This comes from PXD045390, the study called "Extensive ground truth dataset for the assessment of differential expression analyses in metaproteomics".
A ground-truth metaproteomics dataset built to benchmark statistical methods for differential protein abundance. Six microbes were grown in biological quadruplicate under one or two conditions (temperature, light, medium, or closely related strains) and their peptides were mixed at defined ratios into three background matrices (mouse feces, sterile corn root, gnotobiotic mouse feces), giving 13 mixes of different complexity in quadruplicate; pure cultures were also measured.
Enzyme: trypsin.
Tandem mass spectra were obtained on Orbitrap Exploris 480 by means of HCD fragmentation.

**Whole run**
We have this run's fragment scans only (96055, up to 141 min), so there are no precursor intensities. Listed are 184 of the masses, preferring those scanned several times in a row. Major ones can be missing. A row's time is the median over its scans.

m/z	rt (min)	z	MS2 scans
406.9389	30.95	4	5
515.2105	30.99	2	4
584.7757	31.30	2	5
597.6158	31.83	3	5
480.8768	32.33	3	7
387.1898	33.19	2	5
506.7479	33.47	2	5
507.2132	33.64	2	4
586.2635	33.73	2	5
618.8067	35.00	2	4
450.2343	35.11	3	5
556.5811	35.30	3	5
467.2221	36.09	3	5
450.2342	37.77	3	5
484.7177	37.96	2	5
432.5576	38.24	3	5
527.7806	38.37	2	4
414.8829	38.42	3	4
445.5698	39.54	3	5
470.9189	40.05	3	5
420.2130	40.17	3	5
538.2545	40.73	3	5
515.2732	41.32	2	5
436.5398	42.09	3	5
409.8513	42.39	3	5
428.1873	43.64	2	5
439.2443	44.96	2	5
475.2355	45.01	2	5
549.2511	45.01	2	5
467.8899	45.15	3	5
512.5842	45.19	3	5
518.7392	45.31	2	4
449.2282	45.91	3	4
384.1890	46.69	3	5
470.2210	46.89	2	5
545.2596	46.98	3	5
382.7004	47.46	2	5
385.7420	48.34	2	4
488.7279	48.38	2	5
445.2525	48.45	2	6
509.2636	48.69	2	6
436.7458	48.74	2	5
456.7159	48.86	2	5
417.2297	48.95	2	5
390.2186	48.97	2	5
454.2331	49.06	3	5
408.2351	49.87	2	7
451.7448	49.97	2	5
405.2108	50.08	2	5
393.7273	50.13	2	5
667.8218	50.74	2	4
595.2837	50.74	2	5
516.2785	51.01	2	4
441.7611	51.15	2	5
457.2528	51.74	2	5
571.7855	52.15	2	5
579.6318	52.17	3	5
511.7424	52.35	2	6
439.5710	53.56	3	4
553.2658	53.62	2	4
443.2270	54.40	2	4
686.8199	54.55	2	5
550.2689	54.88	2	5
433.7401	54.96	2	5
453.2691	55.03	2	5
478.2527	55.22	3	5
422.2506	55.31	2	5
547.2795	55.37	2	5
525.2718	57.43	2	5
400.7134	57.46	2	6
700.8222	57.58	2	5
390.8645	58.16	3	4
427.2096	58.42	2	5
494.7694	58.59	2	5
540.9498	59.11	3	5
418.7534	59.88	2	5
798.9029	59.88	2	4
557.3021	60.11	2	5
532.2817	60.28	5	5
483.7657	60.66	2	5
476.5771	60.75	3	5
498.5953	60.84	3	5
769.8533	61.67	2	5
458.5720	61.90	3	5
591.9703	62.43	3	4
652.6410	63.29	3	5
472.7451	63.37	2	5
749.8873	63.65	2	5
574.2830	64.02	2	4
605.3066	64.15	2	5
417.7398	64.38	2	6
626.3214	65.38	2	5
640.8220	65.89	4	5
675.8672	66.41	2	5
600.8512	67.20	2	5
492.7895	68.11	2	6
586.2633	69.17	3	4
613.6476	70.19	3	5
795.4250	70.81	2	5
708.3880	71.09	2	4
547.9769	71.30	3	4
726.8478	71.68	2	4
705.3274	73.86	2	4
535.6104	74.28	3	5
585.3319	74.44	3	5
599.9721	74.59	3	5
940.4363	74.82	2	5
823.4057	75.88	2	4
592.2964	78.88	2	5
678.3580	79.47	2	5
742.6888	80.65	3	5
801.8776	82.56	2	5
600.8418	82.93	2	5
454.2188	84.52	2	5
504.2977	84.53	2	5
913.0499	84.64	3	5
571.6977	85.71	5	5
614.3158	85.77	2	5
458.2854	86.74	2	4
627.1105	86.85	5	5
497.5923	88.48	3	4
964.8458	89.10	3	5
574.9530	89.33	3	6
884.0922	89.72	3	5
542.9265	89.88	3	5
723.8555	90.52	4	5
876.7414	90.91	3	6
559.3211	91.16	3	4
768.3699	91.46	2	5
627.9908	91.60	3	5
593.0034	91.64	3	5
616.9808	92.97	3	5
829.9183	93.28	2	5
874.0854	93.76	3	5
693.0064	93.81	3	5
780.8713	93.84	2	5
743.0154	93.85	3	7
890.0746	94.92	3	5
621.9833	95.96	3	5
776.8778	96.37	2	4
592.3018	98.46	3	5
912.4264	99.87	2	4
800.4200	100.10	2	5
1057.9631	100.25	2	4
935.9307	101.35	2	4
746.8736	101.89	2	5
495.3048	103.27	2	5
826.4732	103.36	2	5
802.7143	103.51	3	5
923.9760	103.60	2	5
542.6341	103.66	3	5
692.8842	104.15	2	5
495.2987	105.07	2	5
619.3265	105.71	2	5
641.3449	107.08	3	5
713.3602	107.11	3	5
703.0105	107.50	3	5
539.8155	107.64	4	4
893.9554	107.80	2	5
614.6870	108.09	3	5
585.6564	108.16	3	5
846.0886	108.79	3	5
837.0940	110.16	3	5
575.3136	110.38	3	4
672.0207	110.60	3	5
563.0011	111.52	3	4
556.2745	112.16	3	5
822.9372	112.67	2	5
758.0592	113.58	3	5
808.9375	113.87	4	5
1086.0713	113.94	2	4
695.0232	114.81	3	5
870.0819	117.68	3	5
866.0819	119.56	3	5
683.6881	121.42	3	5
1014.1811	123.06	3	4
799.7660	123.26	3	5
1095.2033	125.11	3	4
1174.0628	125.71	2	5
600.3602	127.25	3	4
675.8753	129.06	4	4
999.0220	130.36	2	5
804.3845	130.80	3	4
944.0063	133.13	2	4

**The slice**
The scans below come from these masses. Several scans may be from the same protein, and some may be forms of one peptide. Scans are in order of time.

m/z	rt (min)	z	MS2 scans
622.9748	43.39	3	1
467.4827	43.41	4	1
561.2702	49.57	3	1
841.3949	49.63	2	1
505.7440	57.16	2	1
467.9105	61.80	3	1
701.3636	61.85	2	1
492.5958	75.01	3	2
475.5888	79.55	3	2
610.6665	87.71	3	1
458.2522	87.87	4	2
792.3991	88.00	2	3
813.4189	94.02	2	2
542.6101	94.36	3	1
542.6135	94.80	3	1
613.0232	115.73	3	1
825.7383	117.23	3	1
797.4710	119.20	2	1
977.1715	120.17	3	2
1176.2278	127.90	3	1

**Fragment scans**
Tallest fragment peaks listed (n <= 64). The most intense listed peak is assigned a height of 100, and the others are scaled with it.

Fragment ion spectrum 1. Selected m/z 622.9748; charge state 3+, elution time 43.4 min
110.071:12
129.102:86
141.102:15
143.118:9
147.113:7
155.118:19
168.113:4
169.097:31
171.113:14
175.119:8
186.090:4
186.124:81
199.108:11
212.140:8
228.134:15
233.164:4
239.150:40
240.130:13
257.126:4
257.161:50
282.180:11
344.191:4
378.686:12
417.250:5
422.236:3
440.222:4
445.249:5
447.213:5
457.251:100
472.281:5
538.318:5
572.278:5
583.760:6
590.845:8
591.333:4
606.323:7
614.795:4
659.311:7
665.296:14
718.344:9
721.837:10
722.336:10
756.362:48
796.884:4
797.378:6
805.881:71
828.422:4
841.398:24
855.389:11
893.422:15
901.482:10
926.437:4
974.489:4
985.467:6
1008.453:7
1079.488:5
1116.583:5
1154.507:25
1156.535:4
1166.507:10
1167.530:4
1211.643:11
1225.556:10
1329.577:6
Fragment ions: 175.119: y1, 457.251: y4, 572.278: y5, 659.311: y6, 756.362: y7, 378.686: y7^2, 893.422: y8, 447.213: y8^2, 1008.453: y9, 1079.488: y10, 1166.507: y11, 583.760: y11^2, 1329.577: y12, 665.296: y12^2, 721.837: y13^2, 805.881: y15^2, 841.398: y16^2, 186.124: b2, 257.161: b3, 974.489: b10, 440.222: y4-NH3, 796.884: y15-H2O^2, 168.113: b2-H2O, 169.097: b2-NH3, 239.150: b3-H2O, 240.130: b3-NH3, 282.180: internal-PAL, 110.071: imm H, 722.336: y13^2+i
Call: GKAPALYSADHPSDPANR
Confidence: tentative, 50%
Competing matches: GKAPAIYSADHPSDPANR [tentative, 50%]
I/L variants: identical fragment masses.
Source protein: Arginine inducible NAD-dependent glutamate dehydrogenase (gdhB, Q1MA37, Rhizobium johnstonii)

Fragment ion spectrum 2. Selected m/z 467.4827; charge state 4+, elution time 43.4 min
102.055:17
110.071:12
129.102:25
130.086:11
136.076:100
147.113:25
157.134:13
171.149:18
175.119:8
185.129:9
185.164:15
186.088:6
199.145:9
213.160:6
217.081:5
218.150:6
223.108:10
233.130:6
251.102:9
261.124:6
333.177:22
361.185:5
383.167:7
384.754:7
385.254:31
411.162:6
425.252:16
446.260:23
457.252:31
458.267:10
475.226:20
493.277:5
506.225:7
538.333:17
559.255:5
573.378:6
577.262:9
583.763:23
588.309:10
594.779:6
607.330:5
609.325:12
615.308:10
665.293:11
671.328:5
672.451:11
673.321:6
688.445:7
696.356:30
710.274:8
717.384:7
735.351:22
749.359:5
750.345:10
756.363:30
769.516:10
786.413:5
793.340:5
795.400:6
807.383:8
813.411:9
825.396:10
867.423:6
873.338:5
Fragment ions: 175.119: y1, 457.252: y4, 756.363: y7, 583.763: y11^2, 665.293: y12^2, 425.252: b5, 538.333: b6, 411.162: internal-SADH, 110.071: imm H, 136.076: imm Y
Call: GKAPALYSADHPSDPANR
Confidence: tentative, 45%
Competing matches: GKAPAIYSADHPSDPANR [tentative, 45%]
I/L variants: identical fragment masses.
Source protein: Arginine inducible NAD-dependent glutamate dehydrogenase (gdhB, Q1MA37, Rhizobium johnstonii)
Probable co-eluting peptide: M[+15.9949]KETAESYLGEK (3+), giving 147.113: y1, 333.177: y3, 446.260: y4, 506.225: b4, 577.262: b5, 609.325: y5, 696.356: y6, 793.340: b7, 825.396: y7

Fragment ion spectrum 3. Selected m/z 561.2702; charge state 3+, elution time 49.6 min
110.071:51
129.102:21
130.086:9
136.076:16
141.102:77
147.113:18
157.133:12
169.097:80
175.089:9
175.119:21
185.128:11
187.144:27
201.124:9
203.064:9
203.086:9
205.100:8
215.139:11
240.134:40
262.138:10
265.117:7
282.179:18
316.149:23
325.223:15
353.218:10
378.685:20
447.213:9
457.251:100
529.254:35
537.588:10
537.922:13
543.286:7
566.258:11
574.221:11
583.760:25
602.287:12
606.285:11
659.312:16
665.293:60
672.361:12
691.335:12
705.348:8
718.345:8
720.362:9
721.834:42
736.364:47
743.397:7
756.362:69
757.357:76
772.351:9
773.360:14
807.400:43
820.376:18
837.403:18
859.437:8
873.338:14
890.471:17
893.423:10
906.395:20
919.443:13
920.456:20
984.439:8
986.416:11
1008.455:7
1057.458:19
Fragment ions: 175.119: y1, 457.251: y4, 659.312: y6, 756.362: y7, 378.685: y7^2, 893.423: y8, 447.213: y8^2, 1008.455: y9, 583.760: y11^2, 665.293: y12^2, 721.834: y13^2, 757.357: y14^2, 537.588: y15^3, 169.097: b2, 240.134: b3, 353.218: b4, 141.102: a2, 325.223: a4, 157.133: internal-AL-CO, 185.128: internal-AL, 203.064: internal-SD, 282.179: internal-PAL, 110.071: imm H, 136.076: imm Y, 537.922: y15^3+i
Call: APALYSADHPSDPANR
Confidence: tentative, 50%
Competing matches: APAIYSADHPSDPANR [tentative, 50%]
I/L variants: identical fragment masses.
Source protein: Arginine inducible NAD-dependent glutamate dehydrogenase (gdhB, Q1MA37, Rhizobium johnstonii)
Probable co-eluting peptide: AMVDVESGSAR (2+), giving 203.086: b2, 606.285: y6, 705.348: y7, 820.376: y8, 919.443: y9

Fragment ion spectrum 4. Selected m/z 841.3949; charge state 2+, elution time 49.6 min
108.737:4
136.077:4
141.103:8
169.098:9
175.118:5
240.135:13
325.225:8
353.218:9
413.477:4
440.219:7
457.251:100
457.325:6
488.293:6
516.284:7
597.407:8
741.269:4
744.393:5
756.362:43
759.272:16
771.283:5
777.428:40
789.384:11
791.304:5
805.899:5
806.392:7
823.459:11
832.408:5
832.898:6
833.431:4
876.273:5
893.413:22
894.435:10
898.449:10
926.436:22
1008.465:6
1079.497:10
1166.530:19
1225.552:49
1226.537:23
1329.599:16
Fragment ions: 175.118: y1, 457.251: y4, 756.362: y7, 893.413: y8, 1008.465: y9, 1079.497: y10, 1166.530: y11, 1329.599: y12, 169.098: b2, 240.135: b3, 353.218: b4, 516.284: b5, 789.384: b8, 926.436: b9, 1225.552: b12, 440.219: y4-NH3, 141.103: a2, 325.225: a4, 898.449: a9, 832.408: parent-H2O^2, 832.898: parent-NH3^2, 136.077: imm Y
Call: APALYSADHPSDPANR
Confidence: tentative, 45%
Competing matches: APAIYSADHPSDPANR [tentative, 45%]
I/L variants: identical fragment masses.
Source protein: Arginine inducible NAD-dependent glutamate dehydrogenase (gdhB, Q1MA37, Rhizobium johnstonii)

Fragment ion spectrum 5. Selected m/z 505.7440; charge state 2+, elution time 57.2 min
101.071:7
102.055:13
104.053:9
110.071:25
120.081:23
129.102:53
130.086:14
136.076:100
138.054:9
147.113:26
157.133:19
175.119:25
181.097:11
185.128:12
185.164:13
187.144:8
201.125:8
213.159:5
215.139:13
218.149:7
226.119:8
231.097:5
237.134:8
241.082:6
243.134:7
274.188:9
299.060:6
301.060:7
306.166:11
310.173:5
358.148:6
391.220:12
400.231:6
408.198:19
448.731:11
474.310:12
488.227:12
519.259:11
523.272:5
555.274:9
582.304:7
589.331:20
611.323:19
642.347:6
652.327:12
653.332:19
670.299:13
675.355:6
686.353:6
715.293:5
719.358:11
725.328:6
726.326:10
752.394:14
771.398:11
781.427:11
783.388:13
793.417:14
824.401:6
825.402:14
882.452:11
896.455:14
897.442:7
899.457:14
Fragment ions: 175.119: y1, 274.188: y2, 589.331: y5, 752.394: y6, 241.082: b2-H2O, 102.055: a1, 231.097: a2, 136.076: imm Y
Call: EEYDSIVR
Confidence: firm, 99%
Source protein: Arginine inducible NAD-dependent glutamate dehydrogenase (gdhB, Q1MA37, Rhizobium johnstonii)

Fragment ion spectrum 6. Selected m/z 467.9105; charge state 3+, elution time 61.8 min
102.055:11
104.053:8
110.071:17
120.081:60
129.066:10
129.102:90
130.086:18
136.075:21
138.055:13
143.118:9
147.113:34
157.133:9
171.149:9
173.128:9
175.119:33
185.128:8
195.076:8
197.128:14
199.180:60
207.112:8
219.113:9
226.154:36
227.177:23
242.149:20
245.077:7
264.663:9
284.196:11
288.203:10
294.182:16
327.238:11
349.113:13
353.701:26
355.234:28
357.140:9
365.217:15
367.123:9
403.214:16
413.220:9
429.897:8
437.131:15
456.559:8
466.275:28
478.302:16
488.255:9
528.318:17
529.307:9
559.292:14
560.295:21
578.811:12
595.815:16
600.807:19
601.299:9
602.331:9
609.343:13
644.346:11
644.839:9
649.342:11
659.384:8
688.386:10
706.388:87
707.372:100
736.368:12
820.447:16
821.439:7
Fragment ions: 147.113: y1, 294.182: y2, 365.217: y3, 478.302: y4, 609.343: y5, 706.388: y6, 353.701: y6^2, 466.275: y8^2, 595.815: y11^2, 644.346: y12^2, 429.897: y12^3, 129.102: y1-H2O, 130.086: y1-NH3, 195.076: b2-NH3, 367.123: b4-NH3, 357.140: internal-PDGS, 413.220: internal-PMLA, 104.053: imm M, 120.081: imm F
Call: NPDGSPKPMLAFK
Confidence: firm, 99%
Source protein: Arginine inducible NAD-dependent glutamate dehydrogenase (gdhB, Q1MA37, Rhizobium johnstonii)

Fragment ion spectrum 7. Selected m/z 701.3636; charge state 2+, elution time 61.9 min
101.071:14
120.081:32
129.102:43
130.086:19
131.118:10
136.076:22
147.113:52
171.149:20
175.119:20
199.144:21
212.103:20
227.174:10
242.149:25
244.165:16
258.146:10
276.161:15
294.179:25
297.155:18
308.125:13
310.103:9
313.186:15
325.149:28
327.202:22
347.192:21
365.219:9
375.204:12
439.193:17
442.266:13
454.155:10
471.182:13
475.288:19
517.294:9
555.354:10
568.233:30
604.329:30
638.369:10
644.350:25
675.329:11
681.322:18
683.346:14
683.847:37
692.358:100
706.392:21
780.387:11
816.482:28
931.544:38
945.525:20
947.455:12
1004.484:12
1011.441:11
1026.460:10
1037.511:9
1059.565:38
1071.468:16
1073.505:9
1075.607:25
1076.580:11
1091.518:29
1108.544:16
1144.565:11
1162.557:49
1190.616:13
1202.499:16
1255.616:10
The same neutral mass as scan 6, in a different charge state and at about the same time. Shared peaks include scan 6's y1, y2, y3, y6 and y12^2.
Fragment ions: 147.113: y1, 294.179: y2, 365.219: y3, 706.392: y6, 931.544: y8, 1075.607: y10, 1190.616: y11, 644.350: y12^2, 212.103: b2, 471.182: b5, 568.233: b6, 1037.511: b10, 1108.544: b11, 1255.616: b12, 129.102: y1-H2O, 130.086: y1-NH3, 310.103: b3-NH3, 454.155: b5-NH3, 1091.518: b11-NH3, 692.358: parent-H2O^2, 313.186: internal-SPK, 638.369: internal-PKPMLA, 120.081: imm F
Call: NPDGSPKPMLAFK
Confidence: firm, 99%
Source protein: Arginine inducible NAD-dependent glutamate dehydrogenase (gdhB, Q1MA37, Rhizobium johnstonii)

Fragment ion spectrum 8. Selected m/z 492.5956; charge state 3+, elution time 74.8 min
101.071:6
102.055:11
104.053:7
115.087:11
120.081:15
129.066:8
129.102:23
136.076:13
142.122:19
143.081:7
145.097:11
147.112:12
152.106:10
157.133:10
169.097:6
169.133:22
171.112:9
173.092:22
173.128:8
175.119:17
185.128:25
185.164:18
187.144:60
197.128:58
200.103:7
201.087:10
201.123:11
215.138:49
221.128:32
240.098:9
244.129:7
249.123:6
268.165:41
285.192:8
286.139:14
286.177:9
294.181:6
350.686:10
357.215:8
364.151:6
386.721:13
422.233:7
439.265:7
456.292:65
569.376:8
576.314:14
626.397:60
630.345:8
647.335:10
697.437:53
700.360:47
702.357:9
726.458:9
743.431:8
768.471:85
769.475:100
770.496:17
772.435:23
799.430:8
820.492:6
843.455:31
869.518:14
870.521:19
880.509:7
Fragment ions: 147.112: y1, 647.335: y6, 843.455: y8, 422.233: y8^2, 249.123: b2, 364.151: b3, 129.102: y1-H2O, 221.128: a2, 102.055: imm E, 120.081: imm F
Call: TFDIGVPVADGEKK
Confidence: good, 90%
Source protein: Arginine inducible NAD-dependent glutamate dehydrogenase (gdhB, Q1MA37, Rhizobium johnstonii)
Probable co-eluting peptide: LTAAGLPLAR (2+), giving 175.119: y1, 215.138: b2, 286.177: b3, 357.215: b4, 456.292: y4, 569.376: y5, 626.397: y6, 697.437: y7, 768.471: y8, 869.518: y9

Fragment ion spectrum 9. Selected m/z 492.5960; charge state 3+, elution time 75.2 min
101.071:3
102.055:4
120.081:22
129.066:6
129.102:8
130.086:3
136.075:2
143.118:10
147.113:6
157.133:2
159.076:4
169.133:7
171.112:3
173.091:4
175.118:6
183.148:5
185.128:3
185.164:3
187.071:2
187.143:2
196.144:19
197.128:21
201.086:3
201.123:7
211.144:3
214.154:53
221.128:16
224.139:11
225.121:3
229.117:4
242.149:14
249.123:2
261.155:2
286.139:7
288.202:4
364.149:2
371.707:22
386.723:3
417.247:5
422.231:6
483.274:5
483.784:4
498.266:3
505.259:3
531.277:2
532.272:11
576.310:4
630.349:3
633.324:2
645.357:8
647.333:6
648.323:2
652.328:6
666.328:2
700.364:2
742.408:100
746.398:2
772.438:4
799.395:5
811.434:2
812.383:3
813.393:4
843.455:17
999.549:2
Same precursor as scan 8 and at about the same time. Recurring here: that scan's b2, b3, y1, y6, y8 and y8^2.
Fragment ions: 147.113: y1, 647.333: y6, 746.398: y7, 843.455: y8, 422.231: y8^2, 999.549: y10, 249.123: b2, 364.149: b3, 633.324: b6, 129.102: y1-H2O, 130.086: y1-NH3, 811.434: b8-H2O, 221.128: a2, 102.055: imm E, 120.081: imm F
Call: TFDIGVPVADGEKK
Confidence: firm, 99%
Source protein: Arginine inducible NAD-dependent glutamate dehydrogenase (gdhB, Q1MA37, Rhizobium johnstonii)
Probable co-eluting peptide: QIPLDELR (2+), giving 175.118: y1, 242.149: b2, 288.202: y2, 417.247: y3, 532.272: y4, 645.357: y5, 742.408: y6

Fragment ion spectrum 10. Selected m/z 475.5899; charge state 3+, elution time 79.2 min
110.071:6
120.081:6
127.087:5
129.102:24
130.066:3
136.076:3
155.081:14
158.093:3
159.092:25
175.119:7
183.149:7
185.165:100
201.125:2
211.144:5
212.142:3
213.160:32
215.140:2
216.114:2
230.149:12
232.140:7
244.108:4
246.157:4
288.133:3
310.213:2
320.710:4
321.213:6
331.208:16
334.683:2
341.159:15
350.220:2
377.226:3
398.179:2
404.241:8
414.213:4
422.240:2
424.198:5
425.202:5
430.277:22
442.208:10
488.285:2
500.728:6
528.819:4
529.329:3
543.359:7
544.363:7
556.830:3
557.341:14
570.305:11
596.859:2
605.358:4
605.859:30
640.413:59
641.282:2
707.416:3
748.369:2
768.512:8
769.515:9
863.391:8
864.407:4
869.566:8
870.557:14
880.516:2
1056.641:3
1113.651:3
Fragment ions: 175.119: y1, 246.157: y2, 488.285: y4, 748.369: y6, 863.391: y7, 500.728: y8^2, 213.160: b2, 158.093: y1-NH3, 544.363: b5-H2O, 185.165: a2, 350.220: internal-VLH, 110.071: imm H
Call: LVVLHDMELEAR
Confidence: firm, 99%
Source protein: Arginine inducible NAD-dependent glutamate dehydrogenase (gdhB, Q1MA37, Rhizobium johnstonii)
Probable co-eluting peptide: LVPGWTKPIVVGR (3+), giving 232.140: y2, 310.213: b3, 331.208: y3, 430.277: y4, 543.359: y5, 640.413: y6, 768.512: y7

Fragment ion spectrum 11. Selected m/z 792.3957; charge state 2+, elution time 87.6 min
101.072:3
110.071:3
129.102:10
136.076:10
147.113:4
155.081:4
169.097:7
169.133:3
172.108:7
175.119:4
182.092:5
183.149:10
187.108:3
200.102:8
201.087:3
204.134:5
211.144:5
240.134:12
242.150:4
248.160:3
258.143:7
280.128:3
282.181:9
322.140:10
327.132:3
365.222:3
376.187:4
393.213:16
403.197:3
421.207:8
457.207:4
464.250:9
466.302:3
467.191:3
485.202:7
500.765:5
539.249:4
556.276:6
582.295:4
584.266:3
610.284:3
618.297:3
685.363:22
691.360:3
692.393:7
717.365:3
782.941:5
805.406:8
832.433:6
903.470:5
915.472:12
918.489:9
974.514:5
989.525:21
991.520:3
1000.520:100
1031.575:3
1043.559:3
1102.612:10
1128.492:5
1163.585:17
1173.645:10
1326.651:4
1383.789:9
Fragment ions: 175.119: y1, 685.363: y7, 832.433: y8, 903.470: y9, 1000.520: y10, 500.765: y10^2, 1163.585: y11, 582.295: y11^2, 1326.651: y12, 187.108: b2, 258.143: b3, 421.207: b4, 584.266: b5, 169.097: b2-H2O, 240.134: b3-H2O, 403.197: b4-H2O, 393.213: a4, 556.276: a5, 322.140: internal-SAY, 327.132: internal-YY, 485.202: internal-SAYY, 136.076: imm Y
Call: VSAYYPAFPEGGVAR
Confidence: firm, 99%
Source protein: Arginine inducible NAD-dependent glutamate dehydrogenase (gdhB, Q1MA37, Rhizobium johnstonii)
Probable co-eluting peptide: QAPIAIALNTNEVTK (2+), giving 147.113: y1, 200.102: b2, 248.160: y2, 691.360: y6, 805.406: y7, 918.489: y8, 989.525: y9, 1102.612: y10, 1173.645: y11, 1383.789: y13

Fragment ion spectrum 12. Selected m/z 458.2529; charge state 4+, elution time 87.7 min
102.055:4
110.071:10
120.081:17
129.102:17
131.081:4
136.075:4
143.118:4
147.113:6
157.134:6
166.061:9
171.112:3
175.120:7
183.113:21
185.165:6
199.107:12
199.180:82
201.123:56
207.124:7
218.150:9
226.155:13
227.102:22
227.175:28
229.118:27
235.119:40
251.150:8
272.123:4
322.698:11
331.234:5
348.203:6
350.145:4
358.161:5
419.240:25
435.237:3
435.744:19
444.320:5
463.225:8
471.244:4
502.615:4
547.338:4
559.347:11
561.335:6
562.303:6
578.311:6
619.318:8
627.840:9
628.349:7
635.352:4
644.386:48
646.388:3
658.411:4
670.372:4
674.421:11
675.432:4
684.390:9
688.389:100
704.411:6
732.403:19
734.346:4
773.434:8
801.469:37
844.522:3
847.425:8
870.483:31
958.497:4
Fragment ions: 175.120: y1, 419.240: y3, 547.338: y4, 644.386: y5, 322.698: y5^2, 773.434: y6, 870.483: y7, 435.744: y7^2, 578.311: y10^2, 627.840: y11^2, 684.390: y12^2, 229.118: b2, 463.225: b4, 847.425: b8, 201.123: a2, 435.237: a4, 272.123: internal-VDG, 348.203: internal-PHL, 350.145: internal-DPH, 619.318: internal-PHLVDG, 102.055: imm E, 110.071: imm H, 120.081: imm F
Call: LDPHLVDGLPEPKPFR
Confidence: firm, 99%
Source protein: Arginine inducible NAD-dependent glutamate dehydrogenase (gdhB, Q1MA37, Rhizobium johnstonii)
Probable co-eluting peptide: LLEDLIAK (2+), giving 147.113: y1, 218.150: y2, 227.175: b2, 331.234: y3, 444.320: y4, 471.244: b4, 559.347: y5, 688.389: y6, 801.469: y7

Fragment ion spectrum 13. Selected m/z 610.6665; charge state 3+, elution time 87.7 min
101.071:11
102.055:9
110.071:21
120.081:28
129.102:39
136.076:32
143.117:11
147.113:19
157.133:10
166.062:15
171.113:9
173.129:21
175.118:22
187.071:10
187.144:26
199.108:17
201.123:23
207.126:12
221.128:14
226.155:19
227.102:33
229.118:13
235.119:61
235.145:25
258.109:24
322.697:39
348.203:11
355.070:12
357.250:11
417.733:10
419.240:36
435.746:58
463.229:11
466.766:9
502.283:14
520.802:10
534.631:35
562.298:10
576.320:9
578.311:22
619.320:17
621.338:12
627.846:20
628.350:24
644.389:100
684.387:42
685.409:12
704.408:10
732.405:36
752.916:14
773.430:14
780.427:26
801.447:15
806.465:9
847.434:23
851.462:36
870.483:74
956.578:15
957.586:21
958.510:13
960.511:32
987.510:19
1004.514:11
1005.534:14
The same neutral mass as scan 12, at another charge and at about the same time. Recurring here: scan 12's y5, y5^2, y6, y7, y7^2, y10^2, y11^2 and y12^2.
Fragment ions: 175.118: y1, 419.240: y3, 644.389: y5, 322.697: y5^2, 773.430: y6, 870.483: y7, 435.746: y7^2, 520.802: y9^2, 578.311: y10^2, 627.846: y11^2, 684.387: y12^2, 752.916: y13^2, 502.283: y13^3, 801.447: y14^2, 534.631: y14^3, 229.118: b2, 463.229: b4, 576.320: b5, 847.434: b8, 960.511: b9, 201.123: a2, 143.117: internal-GL-CO, 171.113: internal-GL, 199.108: internal-PE-CO, 207.126: internal-PH-CO, 226.155: internal-PK, 227.102: internal-PE, 235.119: internal-PH, 348.203: internal-PHL, 562.298: internal-PHLVD, 619.320: internal-PHLVDG, 102.055: imm E, 110.071: imm H, 120.081: imm F, 628.350: y11^2+i
Call: LDPHLVDGLPEPKPFR
Confidence: firm, 99%
Source protein: Arginine inducible NAD-dependent glutamate dehydrogenase (gdhB, Q1MA37, Rhizobium johnstonii)

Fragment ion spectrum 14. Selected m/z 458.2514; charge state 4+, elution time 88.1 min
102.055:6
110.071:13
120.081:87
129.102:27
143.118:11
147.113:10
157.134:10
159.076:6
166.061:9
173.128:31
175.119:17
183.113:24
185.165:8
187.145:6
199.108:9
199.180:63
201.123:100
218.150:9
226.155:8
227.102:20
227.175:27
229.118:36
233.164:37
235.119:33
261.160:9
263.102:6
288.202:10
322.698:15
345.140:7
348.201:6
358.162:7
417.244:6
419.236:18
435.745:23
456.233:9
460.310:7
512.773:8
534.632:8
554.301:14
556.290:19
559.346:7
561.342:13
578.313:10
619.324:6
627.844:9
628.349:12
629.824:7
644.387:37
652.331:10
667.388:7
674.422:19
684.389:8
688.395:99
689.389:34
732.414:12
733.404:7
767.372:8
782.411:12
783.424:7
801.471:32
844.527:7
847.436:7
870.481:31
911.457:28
The same neutral mass as scan 13, in a different charge state and at about the same time. Shared peaks include scan 13's y5, y5^2, y7, y7^2, y10^2, y11^2, y12^2 and y14^3.
Fragment ions: 175.119: y1, 419.236: y3, 644.387: y5, 322.698: y5^2, 870.481: y7, 435.745: y7^2, 578.313: y10^2, 627.844: y11^2, 684.389: y12^2, 534.632: y14^3, 229.118: b2, 847.436: b8, 619.324: y11-NH3^2, 201.123: a2, 348.201: internal-PHL, 102.055: imm E, 110.071: imm H, 120.081: imm F, 628.349: y11^2+i
Call: LDPHLVDGLPEPKPFR
Confidence: firm, 99%
Source protein: Arginine inducible NAD-dependent glutamate dehydrogenase (gdhB, Q1MA37, Rhizobium johnstonii)
Probable co-eluting peptide: IFSIEDIHEIR (3+), giving 261.160: b2, 288.202: y2, 417.244: y3, 554.301: y4, 667.388: y5, 782.411: y6, 911.457: y7

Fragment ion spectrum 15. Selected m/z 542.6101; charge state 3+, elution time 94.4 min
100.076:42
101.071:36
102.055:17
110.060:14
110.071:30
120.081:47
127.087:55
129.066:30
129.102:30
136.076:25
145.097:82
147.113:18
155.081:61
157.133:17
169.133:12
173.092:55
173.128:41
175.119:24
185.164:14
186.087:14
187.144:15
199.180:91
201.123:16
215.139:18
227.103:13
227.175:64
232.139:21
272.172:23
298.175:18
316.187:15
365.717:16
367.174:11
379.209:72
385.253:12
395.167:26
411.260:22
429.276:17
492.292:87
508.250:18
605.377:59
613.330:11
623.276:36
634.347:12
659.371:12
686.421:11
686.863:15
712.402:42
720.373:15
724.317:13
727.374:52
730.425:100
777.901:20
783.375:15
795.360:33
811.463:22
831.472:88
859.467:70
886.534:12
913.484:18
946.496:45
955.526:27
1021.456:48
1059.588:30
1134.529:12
Fragment ions: 175.119: y1, 232.139: y2, 379.209: y3, 492.292: y4, 605.377: y5, 831.472: y7, 946.496: y8, 1059.588: y9, 634.347: y11^2, 727.374: y13^2, 777.901: y14^2, 173.092: b2, 795.360: b8, 1021.456: b10, 1134.529: b11, 155.081: b2-H2O, 145.097: a2, 199.180: internal-IL-CO, 227.103: internal-PE, 227.175: internal-IL, 395.167: internal-GEAH, 102.055: imm E, 110.071: imm H, 120.081: imm F
Call: ATGEAHLDPEILFGR
Confidence: good, 90%
Source protein: Arginine inducible NAD-dependent glutamate dehydrogenase (gdhB, Q1MA37, Rhizobium johnstonii)

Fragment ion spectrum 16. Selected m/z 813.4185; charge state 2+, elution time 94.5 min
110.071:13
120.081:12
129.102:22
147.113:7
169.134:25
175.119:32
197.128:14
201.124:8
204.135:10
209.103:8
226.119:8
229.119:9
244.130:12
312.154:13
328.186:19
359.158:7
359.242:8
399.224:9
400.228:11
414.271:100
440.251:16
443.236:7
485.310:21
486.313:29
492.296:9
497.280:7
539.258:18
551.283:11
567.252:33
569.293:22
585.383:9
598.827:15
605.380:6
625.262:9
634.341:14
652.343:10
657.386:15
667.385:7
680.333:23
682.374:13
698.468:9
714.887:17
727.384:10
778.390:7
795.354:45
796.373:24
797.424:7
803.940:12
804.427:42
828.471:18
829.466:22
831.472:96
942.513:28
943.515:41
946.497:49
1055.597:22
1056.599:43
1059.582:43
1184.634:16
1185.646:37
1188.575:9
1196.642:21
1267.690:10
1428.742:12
Same neutral mass as scan 15, at another charge and at about the same time. The peaks in common include scan 15's y1, y4, y5, y7, y8, y9, y11^2 and y13^2.
Fragment ions: 175.119: y1, 492.296: y4, 605.380: y5, 831.472: y7, 946.497: y8, 1059.582: y9, 1196.642: y10, 598.827: y10^2, 1267.690: y11, 634.341: y11^2, 727.384: y13^2, 359.158: b4, 567.252: b6, 680.333: b7, 795.354: b8, 539.258: a6, 652.343: a7, 804.427: parent-H2O^2, 110.071: imm H, 120.081: imm F
Call: ATGEAHLDPEILFGR
Confidence: firm, 99%
Source protein: Arginine inducible NAD-dependent glutamate dehydrogenase (gdhB, Q1MA37, Rhizobium johnstonii)

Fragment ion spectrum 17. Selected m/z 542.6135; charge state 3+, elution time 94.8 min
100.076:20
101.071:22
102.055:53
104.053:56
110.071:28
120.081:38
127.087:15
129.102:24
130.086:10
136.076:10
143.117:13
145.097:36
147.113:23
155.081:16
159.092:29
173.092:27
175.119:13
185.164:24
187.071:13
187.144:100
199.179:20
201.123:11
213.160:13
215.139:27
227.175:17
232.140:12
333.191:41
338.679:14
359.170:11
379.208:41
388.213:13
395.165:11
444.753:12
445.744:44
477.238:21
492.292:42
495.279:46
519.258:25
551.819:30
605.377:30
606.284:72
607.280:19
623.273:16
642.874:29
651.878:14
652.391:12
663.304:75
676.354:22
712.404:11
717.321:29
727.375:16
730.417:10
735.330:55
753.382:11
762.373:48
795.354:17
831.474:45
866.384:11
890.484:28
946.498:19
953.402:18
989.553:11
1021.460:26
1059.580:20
The same neutral mass as scan 16, in a different charge state and at about the same time. Recurring here: scan 16's b8, y1, y4, y5, y7, y8, y9 and y13^2.
Fragment ions: 175.119: y1, 232.140: y2, 379.208: y3, 492.292: y4, 605.377: y5, 831.474: y7, 946.498: y8, 1059.580: y9, 727.375: y13^2, 173.092: b2, 795.354: b8, 1021.460: b10, 155.081: b2-H2O, 145.097: a2, 395.165: internal-GEAH, 102.055: imm E, 110.071: imm H, 120.081: imm F
Call: ATGEAHLDPEILFGR
Confidence: firm, 99%
Source protein: Arginine inducible NAD-dependent glutamate dehydrogenase (gdhB, Q1MA37, Rhizobium johnstonii)

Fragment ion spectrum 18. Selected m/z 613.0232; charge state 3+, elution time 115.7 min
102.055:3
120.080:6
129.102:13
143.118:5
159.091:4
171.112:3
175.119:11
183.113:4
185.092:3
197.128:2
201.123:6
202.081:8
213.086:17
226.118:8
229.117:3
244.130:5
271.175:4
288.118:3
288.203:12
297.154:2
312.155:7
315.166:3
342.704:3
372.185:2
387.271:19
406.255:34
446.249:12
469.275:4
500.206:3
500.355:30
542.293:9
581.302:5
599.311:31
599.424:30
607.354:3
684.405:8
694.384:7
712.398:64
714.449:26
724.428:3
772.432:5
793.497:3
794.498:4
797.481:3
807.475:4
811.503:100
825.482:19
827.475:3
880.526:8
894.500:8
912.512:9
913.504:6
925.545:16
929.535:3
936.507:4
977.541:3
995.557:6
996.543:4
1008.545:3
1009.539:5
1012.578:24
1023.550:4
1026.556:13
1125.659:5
Fragment ions: 175.119: y1, 288.203: y2, 387.271: y3, 500.355: y4, 599.424: y5, 714.449: y6, 811.503: y7, 406.255: y7^2, 925.545: y8, 1012.578: y9, 1125.659: y10, 244.130: b2, 372.185: b4, 542.293: b6, 599.311: b7, 712.398: b8, 825.482: b9, 912.512: b10, 1026.556: b11, 271.175: y2-NH3, 793.497: y7-H2O, 995.557: y9-NH3, 724.428: y14-H2O^2, 226.118: b2-H2O, 581.302: b7-H2O, 694.384: b8-H2O, 807.475: b9-H2O, 894.500: b10-H2O, 1008.545: b11-H2O, 1009.539: b11-NH3, 684.405: a8, 797.481: a9, 143.118: internal-GL-CO, 171.112: internal-GL, 183.113: internal-LS-H2O, 185.092: internal-PD-CO, 201.123: internal-LS, 202.081: internal-SN, 213.086: internal-PD, 297.154: internal-LSN-H2O, 312.155: internal-PDV, 315.166: internal-LSN, 794.498: y7-H2O+i
Call: DKGAGLGILSNPDVLVLR
Confidence: good, 95%
Source protein: Arginine inducible NAD-dependent glutamate dehydrogenase (gdhB, Q1MA37, Rhizobium johnstonii)

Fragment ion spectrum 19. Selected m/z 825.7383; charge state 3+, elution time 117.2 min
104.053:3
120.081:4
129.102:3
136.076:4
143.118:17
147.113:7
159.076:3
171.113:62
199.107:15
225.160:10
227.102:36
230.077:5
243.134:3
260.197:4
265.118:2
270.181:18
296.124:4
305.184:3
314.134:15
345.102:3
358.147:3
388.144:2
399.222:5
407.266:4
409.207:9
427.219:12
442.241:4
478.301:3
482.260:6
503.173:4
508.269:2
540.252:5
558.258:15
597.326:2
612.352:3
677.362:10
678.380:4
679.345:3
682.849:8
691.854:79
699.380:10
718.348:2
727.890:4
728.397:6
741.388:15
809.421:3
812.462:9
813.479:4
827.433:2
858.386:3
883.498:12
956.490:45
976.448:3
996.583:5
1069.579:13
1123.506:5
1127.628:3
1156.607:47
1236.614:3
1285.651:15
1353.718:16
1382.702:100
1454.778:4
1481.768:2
Fragment ions: 147.113: y1, 305.184: y3, 442.241: y4, 612.352: y6, 699.380: y7, 812.462: y8, 883.498: y9, 996.583: y10, 1127.628: y11, 1353.718: y13, 677.362: y13^2, 1454.778: y14, 727.890: y14^2, 809.421: y15^2, 159.076: b2, 388.144: b4, 503.173: b5, 858.386: b8, 129.102: y1-H2O, 104.053: imm M, 136.076: imm Y
Call: ASNDDLELYTPEMLALSAVHSAK
Confidence: firm, 99%
Source protein: Arginine inducible NAD-dependent glutamate dehydrogenase (gdhB, Q1MA37, Rhizobium johnstonii)
Probable co-eluting peptide: AVVPESIMPSYAFLK (2+), giving 171.113: b2, 260.197: y2, 270.181: b3, 407.266: y3, 478.301: y4, 728.397: y6, 827.433: b8, 956.490: y8, 1069.579: y9, 1156.607: y10, 1285.651: y11, 1382.702: y12, 1481.768: y13

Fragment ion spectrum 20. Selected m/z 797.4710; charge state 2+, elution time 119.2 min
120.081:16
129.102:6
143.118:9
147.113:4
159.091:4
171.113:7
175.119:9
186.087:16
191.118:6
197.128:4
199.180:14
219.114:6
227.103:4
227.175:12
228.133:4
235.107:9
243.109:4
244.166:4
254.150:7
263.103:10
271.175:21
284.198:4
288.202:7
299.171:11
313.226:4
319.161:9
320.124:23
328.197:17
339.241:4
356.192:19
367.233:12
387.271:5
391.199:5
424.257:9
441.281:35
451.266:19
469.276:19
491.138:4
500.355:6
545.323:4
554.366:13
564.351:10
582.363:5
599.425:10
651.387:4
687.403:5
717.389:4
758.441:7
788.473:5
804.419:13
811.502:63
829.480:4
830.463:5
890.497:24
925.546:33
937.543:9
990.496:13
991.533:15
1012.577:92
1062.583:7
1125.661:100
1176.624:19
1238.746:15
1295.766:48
Against scan 18, the neutral mass is about 243.12 Da lighter. Shared peaks include scan 18's y2, y3, y4, y5, y7, y8, y9 and y10. Moved by the same mass: that scan's b6 to 299.171 (b4 here), b7 to 356.192 (b5 here), b8 to 469.276 (b6 here), b9 to 582.363 (b7 here).
Fragment ions: 175.119: y1, 288.202: y2, 387.271: y3, 500.355: y4, 599.425: y5, 811.502: y7, 925.546: y8, 1012.577: y9, 1125.661: y10, 1238.746: y11, 1295.766: y12, 186.087: b3, 299.171: b4, 356.192: b5, 469.276: b6, 582.363: b7, 271.175: y2-NH3, 451.266: b6-H2O, 564.351: b7-H2O, 651.387: b8-H2O, 328.197: a5, 441.281: a6, 554.366: a7, 143.118: internal-GL-CO, 171.113: internal-GL, 199.180: internal-IL-CO, 227.175: internal-IL, 228.133: internal-GLG, 284.198: internal-LGI
Call: GAGLGILSNPDVLVLR
Confidence: firm, 99%
Source protein: Arginine inducible NAD-dependent glutamate dehydrogenase (gdhB, Q1MA37, Rhizobium johnstonii)

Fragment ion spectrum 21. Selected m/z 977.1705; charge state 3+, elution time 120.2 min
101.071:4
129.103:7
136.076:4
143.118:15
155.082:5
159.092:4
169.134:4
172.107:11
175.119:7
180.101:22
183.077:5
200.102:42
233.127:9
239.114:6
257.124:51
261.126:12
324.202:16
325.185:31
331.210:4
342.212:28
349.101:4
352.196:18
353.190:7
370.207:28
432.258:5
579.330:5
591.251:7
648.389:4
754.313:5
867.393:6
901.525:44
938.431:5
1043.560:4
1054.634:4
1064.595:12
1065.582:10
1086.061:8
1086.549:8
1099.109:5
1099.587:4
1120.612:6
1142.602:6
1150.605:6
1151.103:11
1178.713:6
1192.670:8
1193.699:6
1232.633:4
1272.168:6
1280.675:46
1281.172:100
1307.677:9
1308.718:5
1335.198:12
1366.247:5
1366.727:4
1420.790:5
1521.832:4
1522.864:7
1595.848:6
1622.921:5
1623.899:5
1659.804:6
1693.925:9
Fragment ions: 175.119: y1, 648.389: y6, 901.525: y9, 1064.595: y10, 1192.670: y11, 1420.790: y13, 1521.832: y14, 1622.921: y15, 1693.925: y16, 1150.605: y21^2, 1280.675: y23^2, 200.102: b2, 257.124: b3, 370.207: b4, 1272.168: y23-NH3^2, 183.077: b2-NH3, 239.114: b3-H2O, 352.196: b4-H2O, 101.071: a1, 172.107: a2, 342.212: a4, 155.082: internal-PG, 325.185: internal-PGVA, 136.076: imm Y, 1151.103: y21^2+i, 1281.172: y23^2+i
Call: QAGIPYSQDYIATTLDKYPGVAAAIFR
Confidence: firm, 99%
Source protein: Arginine inducible NAD-dependent glutamate dehydrogenase (gdhB, Q1MA37, Rhizobium johnstonii)

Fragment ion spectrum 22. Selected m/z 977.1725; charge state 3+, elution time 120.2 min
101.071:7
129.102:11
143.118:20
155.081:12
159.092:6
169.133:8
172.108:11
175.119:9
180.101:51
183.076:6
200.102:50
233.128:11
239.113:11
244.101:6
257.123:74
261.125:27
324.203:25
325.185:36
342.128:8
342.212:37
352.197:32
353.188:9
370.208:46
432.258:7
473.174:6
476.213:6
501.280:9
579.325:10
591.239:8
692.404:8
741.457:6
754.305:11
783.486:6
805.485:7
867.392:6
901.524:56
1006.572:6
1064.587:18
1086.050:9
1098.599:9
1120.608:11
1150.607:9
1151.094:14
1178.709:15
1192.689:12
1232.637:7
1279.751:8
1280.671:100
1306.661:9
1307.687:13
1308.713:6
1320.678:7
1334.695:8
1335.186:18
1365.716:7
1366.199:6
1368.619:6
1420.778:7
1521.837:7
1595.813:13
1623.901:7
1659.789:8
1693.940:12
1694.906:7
Same precursor as scan 21 and at about the same time. Shared peaks include that scan's y9, y10, y11, y13, y14, y16, y21^2 and y23^2.
Fragment ions: 175.119: y1, 901.524: y9, 1064.587: y10, 1192.689: y11, 1307.687: y12, 1420.778: y13, 1521.837: y14, 1693.940: y16, 1150.607: y21^2, 1280.671: y23^2, 1365.716: y25^2, 200.102: b2, 257.123: b3, 370.208: b4, 183.076: b2-NH3, 239.113: b3-H2O, 352.197: b4-H2O, 353.188: b4-NH3, 101.071: a1, 172.108: a2, 342.212: a4, 155.081: internal-PG, 233.128: internal-PY-CO, 261.125: internal-PY, 325.185: internal-PGVA, 476.213: internal-PYSQ, 591.239: internal-PYSQD, 754.305: internal-PYSQDY
Call: QAGIPYSQDYIATTLDKYPGVAAAIFR
Confidence: good, 90%
Source protein: Arginine inducible NAD-dependent glutamate dehydrogenase (gdhB, Q1MA37, Rhizobium johnstonii)

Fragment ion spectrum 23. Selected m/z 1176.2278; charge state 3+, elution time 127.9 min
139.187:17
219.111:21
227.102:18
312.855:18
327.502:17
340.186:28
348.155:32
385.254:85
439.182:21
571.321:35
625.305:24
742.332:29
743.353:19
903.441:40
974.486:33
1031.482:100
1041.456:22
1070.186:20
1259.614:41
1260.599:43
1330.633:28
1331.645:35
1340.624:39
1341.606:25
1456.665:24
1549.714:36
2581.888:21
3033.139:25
Fragment ions: 385.254: y3, 571.321: y5, 903.441: y8, 974.486: y9, 1031.482: y10, 1259.614: y12, 1330.633: y13, 1260.599: y24^2, 219.111: internal-AF, 227.102: internal-PE, 340.186: internal-EPL, 1331.645: y13+i
Call: ISVDQAFQDSFTPEETVADLADIGAC[+57.0215]ATGEPLR at M+3
Confidence: good, 85%
Source protein: Arginine inducible NAD-dependent glutamate dehydrogenase (gdhB, Q1MA37, Rhizobium johnstonii)

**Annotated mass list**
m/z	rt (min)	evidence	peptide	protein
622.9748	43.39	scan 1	GKAPALYSADHPSDPANR (I or L uncertain)	gdhB
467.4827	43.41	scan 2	GKAPALYSADHPSDPANR (I or L uncertain)	gdhB
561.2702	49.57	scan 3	APALYSADHPSDPANR (I or L uncertain)	gdhB
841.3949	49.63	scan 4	APALYSADHPSDPANR (I or L uncertain)	gdhB
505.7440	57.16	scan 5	EEYDSIVR	gdhB
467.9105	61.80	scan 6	NPDGSPKPMLAFK	gdhB
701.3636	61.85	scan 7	NPDGSPKPMLAFK	gdhB
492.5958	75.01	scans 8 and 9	TFDIGVPVADGEKK	gdhB
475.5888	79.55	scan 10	LVVLHDMELEAR	gdhB
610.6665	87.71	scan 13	LDPHLVDGLPEPKPFR	gdhB
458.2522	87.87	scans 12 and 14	LDPHLVDGLPEPKPFR	gdhB
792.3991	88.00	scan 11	VSAYYPAFPEGGVAR	gdhB
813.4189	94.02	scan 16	ATGEAHLDPEILFGR	gdhB
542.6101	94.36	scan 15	ATGEAHLDPEILFGR	gdhB
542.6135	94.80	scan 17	ATGEAHLDPEILFGR	gdhB
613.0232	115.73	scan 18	DKGAGLGILSNPDVLVLR	gdhB
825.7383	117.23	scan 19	ASNDDLELYTPEMLALSAVHSAK	gdhB
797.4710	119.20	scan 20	GAGLGILSNPDVLVLR	gdhB
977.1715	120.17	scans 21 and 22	QAGIPYSQDYIATTLDKYPGVAAAIFR	gdhB
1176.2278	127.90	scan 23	ISVDQAFQDSFTPEETVADLADIGAC[+57.0215]ATGEPLR at M+3	gdhB

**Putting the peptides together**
- Scans 1, 2, 3, 4, 5, 6, 7, 8, 9, 10, 11, 12, 13, 14, 15, 16, 17, 18, 19, 20, 21, 22 and 23: 14 peptides of Arginine inducible NAD-dependent glutamate dehydrogenase (gdhB, Q1MA37, Rhizobium johnstonii). These scans cover residues 22-59, 127-144, 244-261, 420-427, 442-456, 502-534, 581-606, 663-689 and 750-778 of its 1592 residues.